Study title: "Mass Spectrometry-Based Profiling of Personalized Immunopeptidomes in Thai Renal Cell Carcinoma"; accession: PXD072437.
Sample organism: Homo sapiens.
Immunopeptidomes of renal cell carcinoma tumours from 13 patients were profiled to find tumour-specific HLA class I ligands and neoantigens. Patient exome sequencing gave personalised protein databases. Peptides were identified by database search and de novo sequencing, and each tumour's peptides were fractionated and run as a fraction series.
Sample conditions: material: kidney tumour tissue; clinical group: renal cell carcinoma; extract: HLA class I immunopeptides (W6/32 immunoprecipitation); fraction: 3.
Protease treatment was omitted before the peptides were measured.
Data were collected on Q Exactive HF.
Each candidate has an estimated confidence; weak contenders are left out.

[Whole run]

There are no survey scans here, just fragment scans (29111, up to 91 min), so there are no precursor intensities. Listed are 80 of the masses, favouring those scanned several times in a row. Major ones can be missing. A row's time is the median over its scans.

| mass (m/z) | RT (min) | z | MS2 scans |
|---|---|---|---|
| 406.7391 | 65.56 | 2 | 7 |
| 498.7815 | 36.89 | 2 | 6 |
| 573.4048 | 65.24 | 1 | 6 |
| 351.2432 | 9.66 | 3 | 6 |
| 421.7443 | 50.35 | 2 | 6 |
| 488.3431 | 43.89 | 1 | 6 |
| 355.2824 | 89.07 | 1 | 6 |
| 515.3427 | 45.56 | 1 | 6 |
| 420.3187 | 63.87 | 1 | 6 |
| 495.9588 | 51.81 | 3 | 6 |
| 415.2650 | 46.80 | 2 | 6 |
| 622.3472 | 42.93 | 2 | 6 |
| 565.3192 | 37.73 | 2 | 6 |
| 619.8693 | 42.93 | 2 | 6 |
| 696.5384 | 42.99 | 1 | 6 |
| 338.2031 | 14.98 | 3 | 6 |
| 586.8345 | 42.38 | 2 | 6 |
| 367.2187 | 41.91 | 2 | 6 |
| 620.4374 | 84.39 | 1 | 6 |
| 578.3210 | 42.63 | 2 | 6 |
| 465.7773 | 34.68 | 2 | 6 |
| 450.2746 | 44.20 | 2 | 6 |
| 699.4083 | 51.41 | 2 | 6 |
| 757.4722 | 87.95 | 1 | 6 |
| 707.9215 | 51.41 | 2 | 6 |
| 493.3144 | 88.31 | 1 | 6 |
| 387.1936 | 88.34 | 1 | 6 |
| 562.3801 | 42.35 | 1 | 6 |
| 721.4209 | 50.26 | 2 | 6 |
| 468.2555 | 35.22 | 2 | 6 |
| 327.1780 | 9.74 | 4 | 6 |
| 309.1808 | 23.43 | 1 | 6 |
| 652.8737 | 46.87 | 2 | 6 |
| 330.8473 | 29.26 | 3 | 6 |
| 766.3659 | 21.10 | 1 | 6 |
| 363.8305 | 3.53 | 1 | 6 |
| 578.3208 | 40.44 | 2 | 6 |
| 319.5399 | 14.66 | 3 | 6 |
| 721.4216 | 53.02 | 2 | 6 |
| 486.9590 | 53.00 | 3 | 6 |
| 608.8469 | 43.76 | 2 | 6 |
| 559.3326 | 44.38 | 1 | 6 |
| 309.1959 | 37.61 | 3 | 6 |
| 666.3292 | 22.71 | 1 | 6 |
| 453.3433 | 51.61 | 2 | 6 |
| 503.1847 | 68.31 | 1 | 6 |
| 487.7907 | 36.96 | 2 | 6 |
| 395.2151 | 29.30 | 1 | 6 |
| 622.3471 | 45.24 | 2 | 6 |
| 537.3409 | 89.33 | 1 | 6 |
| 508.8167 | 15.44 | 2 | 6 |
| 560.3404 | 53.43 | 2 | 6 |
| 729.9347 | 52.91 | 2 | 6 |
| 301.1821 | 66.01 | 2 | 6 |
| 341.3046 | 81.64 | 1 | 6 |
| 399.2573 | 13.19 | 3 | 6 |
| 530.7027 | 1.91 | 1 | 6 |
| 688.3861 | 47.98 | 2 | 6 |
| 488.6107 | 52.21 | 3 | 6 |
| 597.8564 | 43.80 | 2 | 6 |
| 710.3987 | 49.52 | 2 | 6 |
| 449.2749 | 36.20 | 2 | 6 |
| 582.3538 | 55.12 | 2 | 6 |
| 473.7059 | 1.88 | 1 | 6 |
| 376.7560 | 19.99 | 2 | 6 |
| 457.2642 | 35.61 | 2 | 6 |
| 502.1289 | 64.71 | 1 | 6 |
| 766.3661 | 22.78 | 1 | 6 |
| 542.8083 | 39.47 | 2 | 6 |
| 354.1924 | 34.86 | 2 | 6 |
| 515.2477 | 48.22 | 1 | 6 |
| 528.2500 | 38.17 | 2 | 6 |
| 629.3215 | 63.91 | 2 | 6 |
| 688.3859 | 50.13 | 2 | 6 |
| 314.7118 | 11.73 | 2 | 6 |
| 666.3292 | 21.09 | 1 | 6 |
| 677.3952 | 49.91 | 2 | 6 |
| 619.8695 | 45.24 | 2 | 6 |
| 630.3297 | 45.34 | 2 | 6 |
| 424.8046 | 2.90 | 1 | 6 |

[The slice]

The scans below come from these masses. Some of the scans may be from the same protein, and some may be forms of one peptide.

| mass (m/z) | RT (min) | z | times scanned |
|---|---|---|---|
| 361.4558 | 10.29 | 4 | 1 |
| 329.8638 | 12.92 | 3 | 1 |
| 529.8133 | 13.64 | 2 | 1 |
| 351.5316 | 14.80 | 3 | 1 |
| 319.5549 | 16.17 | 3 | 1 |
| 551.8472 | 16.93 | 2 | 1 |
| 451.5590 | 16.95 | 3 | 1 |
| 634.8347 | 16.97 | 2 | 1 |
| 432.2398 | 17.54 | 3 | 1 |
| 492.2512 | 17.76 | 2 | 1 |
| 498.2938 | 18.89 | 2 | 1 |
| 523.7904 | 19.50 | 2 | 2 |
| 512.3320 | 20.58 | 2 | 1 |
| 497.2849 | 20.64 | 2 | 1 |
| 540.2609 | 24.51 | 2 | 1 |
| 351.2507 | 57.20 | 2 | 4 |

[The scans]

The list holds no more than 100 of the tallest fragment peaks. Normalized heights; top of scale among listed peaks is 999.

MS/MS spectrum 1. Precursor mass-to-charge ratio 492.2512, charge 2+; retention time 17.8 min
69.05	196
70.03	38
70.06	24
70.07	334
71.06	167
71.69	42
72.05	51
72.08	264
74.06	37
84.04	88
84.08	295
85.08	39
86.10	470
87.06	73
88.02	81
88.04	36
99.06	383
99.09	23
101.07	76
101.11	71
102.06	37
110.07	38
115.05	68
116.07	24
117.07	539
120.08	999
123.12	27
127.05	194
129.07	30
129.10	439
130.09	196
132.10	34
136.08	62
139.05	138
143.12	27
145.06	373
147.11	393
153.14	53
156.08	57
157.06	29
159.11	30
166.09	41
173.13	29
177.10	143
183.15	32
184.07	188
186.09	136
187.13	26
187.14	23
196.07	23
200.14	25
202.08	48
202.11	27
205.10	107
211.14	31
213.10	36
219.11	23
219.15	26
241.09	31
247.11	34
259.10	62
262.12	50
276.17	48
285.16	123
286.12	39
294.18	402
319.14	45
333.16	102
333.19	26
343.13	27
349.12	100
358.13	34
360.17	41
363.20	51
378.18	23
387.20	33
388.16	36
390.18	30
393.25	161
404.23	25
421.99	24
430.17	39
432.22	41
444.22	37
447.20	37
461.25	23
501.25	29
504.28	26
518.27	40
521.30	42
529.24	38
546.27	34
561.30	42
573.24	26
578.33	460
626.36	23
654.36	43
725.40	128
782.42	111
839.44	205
Best candidate: GSGGFGQVFK - 99%
Source protein: Interferon-induced, double-stranded RNA-activated protein kinase (EIF2AK2, P19525)
Fragment matches:
mz,ion
147.11,y1
294.18,y2
393.25,y3
521.30,y4
578.33,y5
725.40,y6
363.20,y6^2+
782.42,y7
839.44,y8
145.06,b2
202.08,b3
259.10,b4
129.10,y1-H2O
130.09,y1-NH3
276.17,y2-H2O
504.28,y4-NH3
561.30,y5-NH3
127.05,b2-H2O
184.07,b3-H2O
241.09,b4-H2O
388.16,b5-H2O
573.24,b7-H2O
117.07,a2
87.06,internal-GG-CO
115.05,internal-GG
177.10,internal-GF-CO
186.09,internal-GQ
205.10,internal-GF
262.12,internal-GGF
285.16,internal-GQV
319.14,internal-GGFG
333.16,internal-FGQ
390.18,internal-GFGQ
432.22,internal-FGQV
72.08,immonium V
84.04,immonium Q-NH3
84.08,immonium K-NH3
101.07,immonium Q
101.11,immonium K
120.08,immonium F

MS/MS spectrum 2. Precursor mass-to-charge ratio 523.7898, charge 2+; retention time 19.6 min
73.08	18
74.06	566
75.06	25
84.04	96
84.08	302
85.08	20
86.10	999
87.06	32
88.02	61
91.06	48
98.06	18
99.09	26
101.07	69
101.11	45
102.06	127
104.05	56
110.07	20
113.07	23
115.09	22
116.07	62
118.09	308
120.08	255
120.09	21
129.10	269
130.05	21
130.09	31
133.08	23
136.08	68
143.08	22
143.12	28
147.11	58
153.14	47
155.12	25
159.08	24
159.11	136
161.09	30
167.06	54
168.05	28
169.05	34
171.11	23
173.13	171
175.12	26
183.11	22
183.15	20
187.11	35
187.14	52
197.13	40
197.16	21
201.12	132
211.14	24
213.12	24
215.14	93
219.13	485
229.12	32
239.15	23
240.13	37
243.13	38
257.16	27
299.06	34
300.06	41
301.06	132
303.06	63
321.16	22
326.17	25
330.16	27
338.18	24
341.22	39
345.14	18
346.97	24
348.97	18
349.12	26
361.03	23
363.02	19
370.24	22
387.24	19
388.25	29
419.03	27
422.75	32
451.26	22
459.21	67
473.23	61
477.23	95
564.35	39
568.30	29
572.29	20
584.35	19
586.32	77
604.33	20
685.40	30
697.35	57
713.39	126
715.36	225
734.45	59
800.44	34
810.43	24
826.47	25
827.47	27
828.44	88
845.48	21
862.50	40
Best candidate: KQTDLEITV - 99%
Source protein: Phosphoinositide 3-kinase adapter protein 1 (PIK3AP1, Q6ZUJ8)
Fragment matches:
mz,ion
118.09,y1
219.13,y2
257.16,b2
473.23,b4
586.32,b5
715.36,b6
828.44,b7
201.12,y2-H2O
239.15,b2-H2O
240.13,b2-NH3
568.30,b5-H2O
697.35,b6-H2O
810.43,b7-H2O
101.11,a1
330.16,internal-TDL
345.14,internal-QTD
459.21,internal-TDLE
74.06,immonium T
84.04,immonium E-H2O
84.08,immonium K-NH3
86.10,immonium L/I
101.07,immonium Q
102.06,immonium E

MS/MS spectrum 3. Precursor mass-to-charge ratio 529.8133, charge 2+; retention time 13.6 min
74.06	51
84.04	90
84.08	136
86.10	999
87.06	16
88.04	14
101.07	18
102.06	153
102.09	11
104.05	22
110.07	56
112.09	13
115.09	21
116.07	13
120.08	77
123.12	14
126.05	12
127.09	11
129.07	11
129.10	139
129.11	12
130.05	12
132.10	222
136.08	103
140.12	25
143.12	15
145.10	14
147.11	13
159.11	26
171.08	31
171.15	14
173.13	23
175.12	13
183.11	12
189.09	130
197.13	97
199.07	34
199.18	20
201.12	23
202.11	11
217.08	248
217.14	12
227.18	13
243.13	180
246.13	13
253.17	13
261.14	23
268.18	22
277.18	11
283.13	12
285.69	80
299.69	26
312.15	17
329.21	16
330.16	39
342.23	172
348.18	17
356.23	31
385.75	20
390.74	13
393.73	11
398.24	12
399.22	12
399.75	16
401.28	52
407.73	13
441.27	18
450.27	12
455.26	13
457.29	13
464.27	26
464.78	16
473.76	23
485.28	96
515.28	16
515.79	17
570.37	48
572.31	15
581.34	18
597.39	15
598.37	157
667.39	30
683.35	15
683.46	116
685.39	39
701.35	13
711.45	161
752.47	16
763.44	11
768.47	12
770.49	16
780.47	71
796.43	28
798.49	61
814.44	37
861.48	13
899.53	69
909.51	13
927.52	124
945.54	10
Best candidate: KRAEIISEI - 99%
Source protein: 2'-5'-oligoadenylate synthase 3 (OAS3, Q9Y6K5)
Fragment matches:
mz,ion
132.10,y1
261.14,y2
348.18,y3
485.28,b4
598.37,b5
299.69,b5^2+
711.45,b6
798.49,b7
399.75,b7^2+
927.52,b8
464.27,b8^2+
243.13,y2-H2O
330.16,y3-H2O
268.18,b2-NH3
581.34,b5-NH3
780.47,b7-H2O
390.74,b7-H2O^2+
909.51,b8-H2O
455.26,b8-H2O^2+
457.29,a4
570.37,a5
683.46,a6
770.49,a7
899.53,a8
173.13,internal-IS-CO
183.11,internal-IS-H2O
189.09,internal-SE-CO
199.07,internal-SE-H2O
199.18,internal-II-CO
201.12,internal-IS
217.08,internal-SE
227.18,internal-II
84.04,immonium E-H2O
84.08,immonium K-NH3
86.10,immonium L/I
102.06,immonium E
112.09,immonium R-NH3
129.11,immonium R

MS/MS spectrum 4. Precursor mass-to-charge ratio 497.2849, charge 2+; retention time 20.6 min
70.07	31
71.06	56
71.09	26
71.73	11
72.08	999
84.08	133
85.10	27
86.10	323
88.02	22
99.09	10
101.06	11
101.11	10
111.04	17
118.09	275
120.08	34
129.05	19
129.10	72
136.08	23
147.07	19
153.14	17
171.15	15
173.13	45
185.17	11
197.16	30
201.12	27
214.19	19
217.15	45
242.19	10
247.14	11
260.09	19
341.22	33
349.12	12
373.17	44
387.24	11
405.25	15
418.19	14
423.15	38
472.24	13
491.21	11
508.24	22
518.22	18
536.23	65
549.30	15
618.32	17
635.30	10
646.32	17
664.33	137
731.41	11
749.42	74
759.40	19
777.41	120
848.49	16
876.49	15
Best candidate: KIYSGDLVV - 99%
Source protein: Phosphoinositide 3-kinase adapter protein 1 (PIK3AP1, Q6ZUJ8)
Fragment matches:
mz,ion
118.09,y1
217.15,y2
242.19,b2
405.25,b3
549.30,b5
664.33,b6
777.41,b7
876.49,b8
387.24,b3-H2O
646.32,b6-H2O
759.40,b7-H2O
101.11,a1
214.19,a2
749.42,a7
848.49,a8
260.09,internal-SGD
373.17,internal-SGDL
423.15,internal-YSGD
72.08,immonium V
84.08,immonium K-NH3
86.10,immonium L/I
136.08,immonium Y

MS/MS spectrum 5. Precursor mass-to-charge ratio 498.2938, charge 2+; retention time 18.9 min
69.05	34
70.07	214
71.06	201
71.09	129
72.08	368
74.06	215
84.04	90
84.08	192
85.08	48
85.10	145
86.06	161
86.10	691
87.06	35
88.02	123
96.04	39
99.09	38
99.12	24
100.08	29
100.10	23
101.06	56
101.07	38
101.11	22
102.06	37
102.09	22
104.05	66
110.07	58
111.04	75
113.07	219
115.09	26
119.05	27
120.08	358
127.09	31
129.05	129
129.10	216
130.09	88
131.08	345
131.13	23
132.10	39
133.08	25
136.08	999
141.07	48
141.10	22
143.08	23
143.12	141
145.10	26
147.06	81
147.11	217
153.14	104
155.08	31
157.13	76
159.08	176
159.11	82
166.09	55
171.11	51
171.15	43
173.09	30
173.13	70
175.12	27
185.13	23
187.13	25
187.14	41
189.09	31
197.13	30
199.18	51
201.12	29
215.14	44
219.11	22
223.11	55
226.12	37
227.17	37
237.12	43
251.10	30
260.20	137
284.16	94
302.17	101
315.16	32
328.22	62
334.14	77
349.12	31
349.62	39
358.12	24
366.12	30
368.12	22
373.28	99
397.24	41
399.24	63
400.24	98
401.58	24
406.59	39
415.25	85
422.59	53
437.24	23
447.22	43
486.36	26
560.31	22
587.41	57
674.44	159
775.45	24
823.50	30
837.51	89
Best candidate: GTYSTLLIK - 50%; else GTYSTILIK - 50%
These differ only by I and L, which have the same mass.
Source protein: Sterile alpha motif domain-containing protein 9-like (SAMD9L, Q8IVG5) (or a close relative)
Fragment matches (first sequence):
mz,ion
147.11,y1
260.20,y2
373.28,y3
486.36,y4
587.41,y5
674.44,y6
837.51,y7
159.08,b2
129.10,y1-H2O
130.09,y1-NH3
141.07,b2-H2O
131.08,a2
284.16,internal-STL-H2O
302.17,internal-STL
328.22,internal-TLL
415.25,internal-STLL
74.06,immonium T
84.08,immonium K-NH3
86.10,immonium L/I
101.11,immonium K
136.08,immonium Y

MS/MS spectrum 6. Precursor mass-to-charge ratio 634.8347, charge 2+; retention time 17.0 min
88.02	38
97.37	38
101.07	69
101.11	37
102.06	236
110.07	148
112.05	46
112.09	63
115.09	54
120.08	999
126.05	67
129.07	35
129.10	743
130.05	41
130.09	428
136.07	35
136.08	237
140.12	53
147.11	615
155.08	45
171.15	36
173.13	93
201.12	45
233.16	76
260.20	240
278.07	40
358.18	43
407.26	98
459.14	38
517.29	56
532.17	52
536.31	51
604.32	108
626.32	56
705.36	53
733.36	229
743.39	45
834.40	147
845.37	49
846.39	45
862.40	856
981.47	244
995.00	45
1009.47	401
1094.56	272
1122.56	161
Best candidate: RVFNSEEFLK - 99%
Source protein: DENN domain-containing protein 3 (DENND3, A2RUS2)
Fragment matches:
mz,ion
147.11,y1
260.20,y2
407.26,y3
517.29,b4
604.32,b5
733.36,b6
862.40,b7
1009.47,b8
1122.56,b9
129.10,y1-H2O
130.09,y1-NH3
358.18,b6-H2O^2+
845.37,b7-NH3
705.36,a6
834.40,a7
981.47,a8
1094.56,a9
626.32,parent-NH3^2+
101.11,immonium K
102.06,immonium E
112.09,immonium R-NH3
120.08,immonium F
846.39,b7-NH3 isotope

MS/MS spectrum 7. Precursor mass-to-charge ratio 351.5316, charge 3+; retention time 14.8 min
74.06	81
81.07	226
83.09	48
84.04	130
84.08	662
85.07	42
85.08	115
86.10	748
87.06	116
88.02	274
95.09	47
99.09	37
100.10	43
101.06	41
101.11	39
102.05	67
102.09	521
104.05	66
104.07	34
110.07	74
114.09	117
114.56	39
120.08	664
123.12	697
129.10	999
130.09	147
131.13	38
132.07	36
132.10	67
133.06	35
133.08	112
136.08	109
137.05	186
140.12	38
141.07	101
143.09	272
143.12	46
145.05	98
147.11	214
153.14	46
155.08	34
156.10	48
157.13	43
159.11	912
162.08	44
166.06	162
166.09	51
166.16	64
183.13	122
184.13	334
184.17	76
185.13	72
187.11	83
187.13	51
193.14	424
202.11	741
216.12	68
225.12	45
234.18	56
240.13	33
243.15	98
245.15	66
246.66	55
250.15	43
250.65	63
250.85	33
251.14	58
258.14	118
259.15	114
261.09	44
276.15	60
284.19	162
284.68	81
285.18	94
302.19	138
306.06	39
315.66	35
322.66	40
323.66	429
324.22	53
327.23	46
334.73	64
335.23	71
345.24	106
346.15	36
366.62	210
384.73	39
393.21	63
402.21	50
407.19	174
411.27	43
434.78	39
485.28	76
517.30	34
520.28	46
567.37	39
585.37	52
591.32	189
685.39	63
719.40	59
Best candidate: SVFKAIMEK - 99%
Source protein: Plasma protease C1 inhibitor (SERPING1, P05155)
Fragment matches:
mz,ion
147.11,y1
74.06,y1^2+
276.15,y2
407.19,y3
520.28,y4
591.32,y5
719.40,y6
187.11,b2
129.10,y1-H2O
130.09,y1-NH3
258.14,y2-H2O
159.11,a2
84.04,immonium E-H2O
84.08,immonium K-NH3
86.10,immonium L/I
101.11,immonium K
102.05,immonium E
104.05,immonium M
120.08,immonium F

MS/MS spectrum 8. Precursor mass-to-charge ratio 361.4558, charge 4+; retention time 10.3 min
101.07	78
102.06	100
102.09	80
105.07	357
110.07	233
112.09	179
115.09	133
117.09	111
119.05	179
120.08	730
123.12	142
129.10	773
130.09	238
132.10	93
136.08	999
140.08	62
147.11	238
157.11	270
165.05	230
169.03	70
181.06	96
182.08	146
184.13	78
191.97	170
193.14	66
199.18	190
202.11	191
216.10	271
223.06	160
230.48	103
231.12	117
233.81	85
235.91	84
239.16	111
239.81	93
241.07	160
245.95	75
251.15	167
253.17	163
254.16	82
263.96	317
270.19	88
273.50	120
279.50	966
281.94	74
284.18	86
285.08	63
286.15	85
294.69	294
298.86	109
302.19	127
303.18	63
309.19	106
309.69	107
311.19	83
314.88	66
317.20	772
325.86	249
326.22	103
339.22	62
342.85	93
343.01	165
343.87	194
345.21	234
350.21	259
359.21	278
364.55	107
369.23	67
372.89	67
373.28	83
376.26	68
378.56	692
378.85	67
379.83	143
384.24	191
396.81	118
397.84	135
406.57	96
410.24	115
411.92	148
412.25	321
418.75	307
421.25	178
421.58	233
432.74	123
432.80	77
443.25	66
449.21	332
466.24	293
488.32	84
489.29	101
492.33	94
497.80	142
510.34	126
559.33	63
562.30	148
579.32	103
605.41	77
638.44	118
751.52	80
Best candidate: RRFKEFLRQY - 99%
Source protein: DNA replication licensing factor MCM5 (MCM5, P33992)
Fragment matches:
mz,ion
182.08,y1
466.24,y3
579.32,y4
157.11,b2^2+
294.69,b4^2+
359.21,b5^2+
239.81,b5^3+
432.74,b6^2+
489.29,b7^2+
378.56,b8^3+
421.25,b9^3+
449.21,y3-NH3
562.30,y4-NH3
443.25,b3-NH3
350.21,b5-H2O^2+
101.07,immonium Q
102.06,immonium E
112.09,immonium R-NH3
120.08,immonium F
136.08,immonium Y
421.58,b9^3+ isotope

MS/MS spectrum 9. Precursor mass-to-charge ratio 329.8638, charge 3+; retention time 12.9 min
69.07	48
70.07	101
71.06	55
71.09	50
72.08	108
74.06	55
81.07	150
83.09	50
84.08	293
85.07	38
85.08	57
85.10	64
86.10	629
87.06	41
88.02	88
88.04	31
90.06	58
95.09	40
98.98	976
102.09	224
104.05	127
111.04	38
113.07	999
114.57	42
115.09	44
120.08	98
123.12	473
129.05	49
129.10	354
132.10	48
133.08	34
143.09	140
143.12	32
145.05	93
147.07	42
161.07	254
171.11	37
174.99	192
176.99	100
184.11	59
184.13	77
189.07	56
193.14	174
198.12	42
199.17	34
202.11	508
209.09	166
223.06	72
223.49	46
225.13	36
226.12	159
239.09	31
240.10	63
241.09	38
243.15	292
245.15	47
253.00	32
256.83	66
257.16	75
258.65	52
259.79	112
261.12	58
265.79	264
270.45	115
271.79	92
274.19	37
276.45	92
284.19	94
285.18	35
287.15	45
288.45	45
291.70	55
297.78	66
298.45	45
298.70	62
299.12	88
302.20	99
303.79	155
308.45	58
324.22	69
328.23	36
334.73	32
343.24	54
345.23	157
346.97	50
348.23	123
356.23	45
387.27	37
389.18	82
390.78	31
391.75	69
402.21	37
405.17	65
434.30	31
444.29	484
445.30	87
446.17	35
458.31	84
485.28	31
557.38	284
Best candidate: GMNKIGLRV - 99%
Source protein: Zinc finger FYVE domain-containing protein 16 (ZFYVE16, Q7Z3T8)
Fragment matches:
mz,ion
274.19,y2
387.27,y3
444.29,y4
557.38,y5
343.24,y6^2+
189.07,b2
257.16,y2-NH3
334.73,y6-NH3^2+
391.75,y7-NH3^2+
161.07,a2
72.08,immonium V
84.08,immonium K-NH3
86.10,immonium L/I
87.06,immonium N
104.05,immonium M
445.30,y4 isotope

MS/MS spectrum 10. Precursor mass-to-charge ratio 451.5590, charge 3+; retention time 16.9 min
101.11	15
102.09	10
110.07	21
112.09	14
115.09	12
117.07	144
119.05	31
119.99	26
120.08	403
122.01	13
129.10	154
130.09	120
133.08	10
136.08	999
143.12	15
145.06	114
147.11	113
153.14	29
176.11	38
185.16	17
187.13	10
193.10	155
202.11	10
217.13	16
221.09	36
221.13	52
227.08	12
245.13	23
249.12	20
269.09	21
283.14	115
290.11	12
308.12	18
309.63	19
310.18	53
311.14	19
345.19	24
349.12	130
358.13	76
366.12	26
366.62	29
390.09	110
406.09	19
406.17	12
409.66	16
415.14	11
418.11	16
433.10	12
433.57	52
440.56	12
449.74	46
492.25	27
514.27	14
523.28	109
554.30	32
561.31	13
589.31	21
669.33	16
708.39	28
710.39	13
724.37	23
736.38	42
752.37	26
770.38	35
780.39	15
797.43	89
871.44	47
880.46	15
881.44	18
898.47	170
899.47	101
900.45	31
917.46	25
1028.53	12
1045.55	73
Best candidate: SGYFTSRPFYK - 99%
Source protein: Alpha-mannosidase 2 (MAN2A1, Q16706)
Fragment matches:
mz,ion
147.11,y1
310.18,y2
554.30,y4
710.39,y5
797.43,y6
898.47,y7
449.74,y7^2+
1045.55,y8
523.28,y8^2+
145.06,b2
308.12,b3
129.10,y1-H2O
130.09,y1-NH3
880.46,y7-H2O
881.44,y7-NH3
1028.53,y8-NH3
514.27,y8-H2O^2+
290.11,b3-H2O
117.07,a2
193.10,internal-GY-CO
217.13,internal-PF-CO
221.09,internal-GY
221.13,internal-FT-CO
245.13,internal-PF
249.12,internal-FT
283.14,internal-YF-CO
311.14,internal-YF
345.19,internal-TSR
492.25,internal-FTSR
101.11,immonium K
112.09,immonium R-NH3
120.08,immonium F
136.08,immonium Y
899.47,y7 isotope

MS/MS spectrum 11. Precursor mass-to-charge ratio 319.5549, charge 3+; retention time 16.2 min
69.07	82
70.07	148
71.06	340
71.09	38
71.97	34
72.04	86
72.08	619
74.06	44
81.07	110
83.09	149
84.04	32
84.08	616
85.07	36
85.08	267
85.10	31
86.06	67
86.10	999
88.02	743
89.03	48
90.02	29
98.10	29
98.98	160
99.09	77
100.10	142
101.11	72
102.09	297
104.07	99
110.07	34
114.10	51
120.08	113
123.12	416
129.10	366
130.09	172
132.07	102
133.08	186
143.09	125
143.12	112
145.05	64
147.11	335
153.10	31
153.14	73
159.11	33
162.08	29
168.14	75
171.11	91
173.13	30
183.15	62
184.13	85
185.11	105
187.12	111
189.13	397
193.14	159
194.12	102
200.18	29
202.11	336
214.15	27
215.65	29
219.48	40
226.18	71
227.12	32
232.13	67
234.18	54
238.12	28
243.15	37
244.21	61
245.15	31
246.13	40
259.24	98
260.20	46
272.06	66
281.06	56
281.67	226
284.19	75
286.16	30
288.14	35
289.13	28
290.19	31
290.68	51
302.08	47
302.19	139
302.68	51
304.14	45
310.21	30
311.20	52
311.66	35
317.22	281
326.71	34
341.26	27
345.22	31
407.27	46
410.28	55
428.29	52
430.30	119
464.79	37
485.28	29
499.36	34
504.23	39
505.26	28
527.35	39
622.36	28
Best candidate: KVLSVIGLK - 99%
Source protein: Dolichyl pyrophosphate Glc1Man9GlcNAc2 alpha-1,3-glucosyltransferase (ALG8, Q9BVK2)
Fragment matches:
mz,ion
147.11,y1
74.06,y1^2+
260.20,y2
317.22,y3
159.11,y3^2+
430.30,y4
215.65,y4^2+
341.26,b3
428.29,b4
527.35,b5
129.10,y1-H2O
130.09,y1-NH3
410.28,b4-H2O
101.11,a1
200.18,a2
499.36,a5
72.08,immonium V
84.08,immonium K-NH3
86.10,immonium L/I

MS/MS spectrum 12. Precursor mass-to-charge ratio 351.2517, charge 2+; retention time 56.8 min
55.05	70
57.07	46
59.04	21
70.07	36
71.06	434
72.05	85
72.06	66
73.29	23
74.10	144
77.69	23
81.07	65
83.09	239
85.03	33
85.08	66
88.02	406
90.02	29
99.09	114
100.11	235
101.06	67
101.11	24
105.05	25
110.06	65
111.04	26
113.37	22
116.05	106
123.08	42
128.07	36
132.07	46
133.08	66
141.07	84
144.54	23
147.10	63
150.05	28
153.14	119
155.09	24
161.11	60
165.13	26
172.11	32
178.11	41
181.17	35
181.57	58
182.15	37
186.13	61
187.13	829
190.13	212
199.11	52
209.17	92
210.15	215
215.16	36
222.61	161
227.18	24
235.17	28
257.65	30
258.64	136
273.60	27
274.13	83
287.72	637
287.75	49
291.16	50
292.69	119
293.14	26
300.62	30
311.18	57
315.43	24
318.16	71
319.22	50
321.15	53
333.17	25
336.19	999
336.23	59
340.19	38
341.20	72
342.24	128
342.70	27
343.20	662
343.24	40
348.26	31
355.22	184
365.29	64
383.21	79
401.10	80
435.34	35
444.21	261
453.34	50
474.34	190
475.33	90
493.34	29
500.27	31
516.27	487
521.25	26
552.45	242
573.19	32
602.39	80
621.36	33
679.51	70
Best candidate: no peptide assigned

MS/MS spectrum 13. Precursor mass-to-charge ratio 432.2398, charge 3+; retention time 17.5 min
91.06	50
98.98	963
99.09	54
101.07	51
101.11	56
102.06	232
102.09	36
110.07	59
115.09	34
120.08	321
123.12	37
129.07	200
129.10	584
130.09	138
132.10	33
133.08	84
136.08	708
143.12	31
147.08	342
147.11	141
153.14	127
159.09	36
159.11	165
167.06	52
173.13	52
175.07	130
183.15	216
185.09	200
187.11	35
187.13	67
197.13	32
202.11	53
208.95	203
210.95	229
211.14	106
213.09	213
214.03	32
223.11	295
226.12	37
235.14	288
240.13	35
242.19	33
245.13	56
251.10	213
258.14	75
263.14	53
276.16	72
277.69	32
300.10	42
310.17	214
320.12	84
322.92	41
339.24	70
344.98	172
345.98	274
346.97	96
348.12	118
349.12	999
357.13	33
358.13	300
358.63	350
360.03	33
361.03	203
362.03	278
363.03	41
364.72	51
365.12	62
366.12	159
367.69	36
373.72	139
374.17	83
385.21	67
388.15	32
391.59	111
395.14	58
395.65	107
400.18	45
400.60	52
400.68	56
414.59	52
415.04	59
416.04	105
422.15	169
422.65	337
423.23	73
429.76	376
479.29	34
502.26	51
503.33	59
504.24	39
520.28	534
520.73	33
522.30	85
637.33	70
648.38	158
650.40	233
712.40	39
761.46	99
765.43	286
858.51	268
Best candidate: SSYVPLKPFEK - 99%
Source protein: Dedicator of cytokinesis protein 11 (DOCK11, Q5JSL3)
Fragment matches:
mz,ion
147.11,y1
276.16,y2
423.23,y3
520.28,y4
648.38,y5
761.46,y6
858.51,y7
429.76,y7^2+
479.29,y8^2+
175.07,b2
129.10,y1-H2O
130.09,y1-NH3
258.14,y2-H2O
502.26,y4-H2O
320.12,b3-H2O
147.08,a2
339.24,internal-PLK
374.17,internal-PFE
712.40,internal-PLKPFE
101.11,immonium K
102.06,immonium E
120.08,immonium F
136.08,immonium Y

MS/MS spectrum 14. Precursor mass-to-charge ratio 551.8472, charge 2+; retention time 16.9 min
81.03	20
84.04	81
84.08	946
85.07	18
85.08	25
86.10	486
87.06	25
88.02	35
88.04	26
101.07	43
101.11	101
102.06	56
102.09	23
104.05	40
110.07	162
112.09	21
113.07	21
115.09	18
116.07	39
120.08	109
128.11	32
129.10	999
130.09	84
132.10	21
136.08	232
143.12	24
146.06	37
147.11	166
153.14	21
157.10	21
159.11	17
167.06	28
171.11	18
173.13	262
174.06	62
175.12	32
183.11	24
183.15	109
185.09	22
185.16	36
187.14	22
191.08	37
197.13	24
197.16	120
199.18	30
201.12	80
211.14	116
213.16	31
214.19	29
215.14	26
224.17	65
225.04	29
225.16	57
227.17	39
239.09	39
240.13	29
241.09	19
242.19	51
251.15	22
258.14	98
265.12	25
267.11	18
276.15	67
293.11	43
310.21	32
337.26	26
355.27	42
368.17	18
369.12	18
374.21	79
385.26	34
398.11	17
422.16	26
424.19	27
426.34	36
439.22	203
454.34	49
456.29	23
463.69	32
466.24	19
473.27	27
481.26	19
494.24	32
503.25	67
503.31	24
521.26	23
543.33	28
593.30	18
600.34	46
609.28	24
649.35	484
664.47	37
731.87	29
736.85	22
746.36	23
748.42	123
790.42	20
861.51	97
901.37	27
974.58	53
Best candidate: KLIVPIYEK - 99%
Source protein: Dedicator of cytokinesis protein 11 (DOCK11, Q5JSL3)
Fragment matches:
mz,ion
147.11,y1
276.15,y2
439.22,y3
649.35,y5
748.42,y6
861.51,y7
974.58,y8
242.19,b2
355.27,b3
454.34,b4
664.47,b6
129.10,y1-H2O
130.09,y1-NH3
258.14,y2-H2O
224.17,b2-H2O
225.16,b2-NH3
337.26,b3-H2O
101.11,a1
214.19,a2
426.34,a4
310.21,internal-IVP
374.21,internal-PIY
473.27,internal-VPIY
503.25,internal-PIYE
84.04,immonium E-H2O
84.08,immonium K-NH3
86.10,immonium L/I
102.06,immonium E
136.08,immonium Y

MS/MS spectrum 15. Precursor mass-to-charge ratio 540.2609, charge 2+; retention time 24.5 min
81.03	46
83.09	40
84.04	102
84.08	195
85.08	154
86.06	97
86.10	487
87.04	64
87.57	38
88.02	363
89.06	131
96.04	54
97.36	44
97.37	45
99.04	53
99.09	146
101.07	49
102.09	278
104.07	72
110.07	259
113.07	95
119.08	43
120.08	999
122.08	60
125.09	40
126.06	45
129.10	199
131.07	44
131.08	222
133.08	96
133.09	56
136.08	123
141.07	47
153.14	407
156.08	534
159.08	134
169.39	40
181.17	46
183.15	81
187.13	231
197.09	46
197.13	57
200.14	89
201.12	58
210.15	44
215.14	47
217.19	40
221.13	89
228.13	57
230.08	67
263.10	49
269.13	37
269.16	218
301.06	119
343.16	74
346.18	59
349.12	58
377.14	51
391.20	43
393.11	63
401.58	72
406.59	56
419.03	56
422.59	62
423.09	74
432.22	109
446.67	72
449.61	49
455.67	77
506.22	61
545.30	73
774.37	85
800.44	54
Best candidate: GTFDNIYLH - 99%
Source protein: N-alpha-acetyltransferase 50 (NAA50, Q9GZZ1)
Fragment matches:
mz,ion
156.08,y1
269.16,y2
432.22,y3
545.30,y4
774.37,y6
159.08,b2
141.07,b2-H2O
131.08,a2
343.16,internal-DNI
377.14,internal-FDN
391.20,internal-NIY
506.22,internal-DNIY
86.10,immonium L/I
110.07,immonium H
120.08,immonium F
136.08,immonium Y

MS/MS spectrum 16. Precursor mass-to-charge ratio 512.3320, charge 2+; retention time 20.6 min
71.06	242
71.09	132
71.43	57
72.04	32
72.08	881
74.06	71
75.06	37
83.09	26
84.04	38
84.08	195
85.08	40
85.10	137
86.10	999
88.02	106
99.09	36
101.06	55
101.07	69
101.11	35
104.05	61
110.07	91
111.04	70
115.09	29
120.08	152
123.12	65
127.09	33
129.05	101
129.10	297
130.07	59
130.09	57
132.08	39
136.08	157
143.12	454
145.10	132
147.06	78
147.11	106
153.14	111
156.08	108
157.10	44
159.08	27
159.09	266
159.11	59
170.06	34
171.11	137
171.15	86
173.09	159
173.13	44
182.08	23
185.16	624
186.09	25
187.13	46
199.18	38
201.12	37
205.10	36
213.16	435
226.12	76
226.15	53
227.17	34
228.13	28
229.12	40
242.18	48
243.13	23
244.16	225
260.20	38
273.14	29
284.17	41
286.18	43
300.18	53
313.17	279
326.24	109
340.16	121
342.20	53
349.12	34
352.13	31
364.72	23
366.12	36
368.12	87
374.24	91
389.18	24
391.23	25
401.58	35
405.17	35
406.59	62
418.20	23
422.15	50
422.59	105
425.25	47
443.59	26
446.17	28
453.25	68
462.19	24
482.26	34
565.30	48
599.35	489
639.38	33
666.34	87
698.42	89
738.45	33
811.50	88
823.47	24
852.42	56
Best candidate: VILVPQNLK - 99%
Source protein: Plasma protease C1 inhibitor (SERPING1, P05155)
Fragment matches:
mz,ion
147.11,y1
260.20,y2
374.24,y3
599.35,y5
300.18,y5^2+
698.42,y6
811.50,y7
213.16,b2
326.24,b3
129.10,y1-H2O
130.09,y1-NH3
242.18,y2-H2O
185.16,a2
340.16,internal-PQN
453.25,internal-PQNL
72.08,immonium V
84.04,immonium Q-NH3
84.08,immonium K-NH3
86.10,immonium L/I
101.07,immonium Q
101.11,immonium K

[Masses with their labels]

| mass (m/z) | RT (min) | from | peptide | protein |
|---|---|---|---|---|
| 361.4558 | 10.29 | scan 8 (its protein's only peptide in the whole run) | RRFKEFLRQY | MCM5 (rests on one peptide) |
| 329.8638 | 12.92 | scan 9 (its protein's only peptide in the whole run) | GMNKIGLRV | ZFYVE16 (rests on one peptide) |
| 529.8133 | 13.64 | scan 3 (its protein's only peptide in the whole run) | KRAEIISEI | OAS3 (rests on one peptide) |
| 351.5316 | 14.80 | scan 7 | SVFKAIMEK | SERPING1 |
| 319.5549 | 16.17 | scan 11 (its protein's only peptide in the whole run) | KVLSVIGLK | ALG8 (rests on one peptide) |
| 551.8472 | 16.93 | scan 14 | KLIVPIYEK | DOCK11 |
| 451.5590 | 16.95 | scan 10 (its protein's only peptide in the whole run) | SGYFTSRPFYK | MAN2A1 (rests on one peptide) |
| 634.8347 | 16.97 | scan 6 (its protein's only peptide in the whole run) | RVFNSEEFLK | DENND3 (rests on one peptide) |
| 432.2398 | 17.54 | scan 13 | SSYVPLKPFEK | DOCK11 |
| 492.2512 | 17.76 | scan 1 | GSGGFGQVFK | EIF2AK2 |
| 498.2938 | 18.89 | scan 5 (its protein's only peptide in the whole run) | GTYSTLLIK (I or L uncertain) | SAMD9L (or a close relative) (rests on one peptide) |
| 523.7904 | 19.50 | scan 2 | KQTDLEITV | PIK3AP1 |
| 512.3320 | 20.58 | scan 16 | VILVPQNLK | SERPING1 |
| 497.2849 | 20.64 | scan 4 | KIYSGDLVV | PIK3AP1 |
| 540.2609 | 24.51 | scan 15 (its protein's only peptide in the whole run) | GTFDNIYLH | NAA50 (rests on one peptide) |
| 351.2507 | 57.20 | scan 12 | not assigned | - |

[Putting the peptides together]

- Scans 2 and 4: 2 peptides of Phosphoinositide 3-kinase adapter protein 1 (PIK3AP1, Q6ZUJ8). These scans cover residues 247-255 and 669-677 of its 805 residues.
- Scans 7 and 16: 2 peptides of Plasma protease C1 inhibitor (SERPING1, P05155). These scans cover residues 356-364 and 377-385 of its 500 residues.
- Scans 13 and 14: 2 peptides of Dedicator of cytokinesis protein 11 (DOCK11, Q5JSL3). These scans cover residues 603-613 and 1720-1728 of its 2073 residues.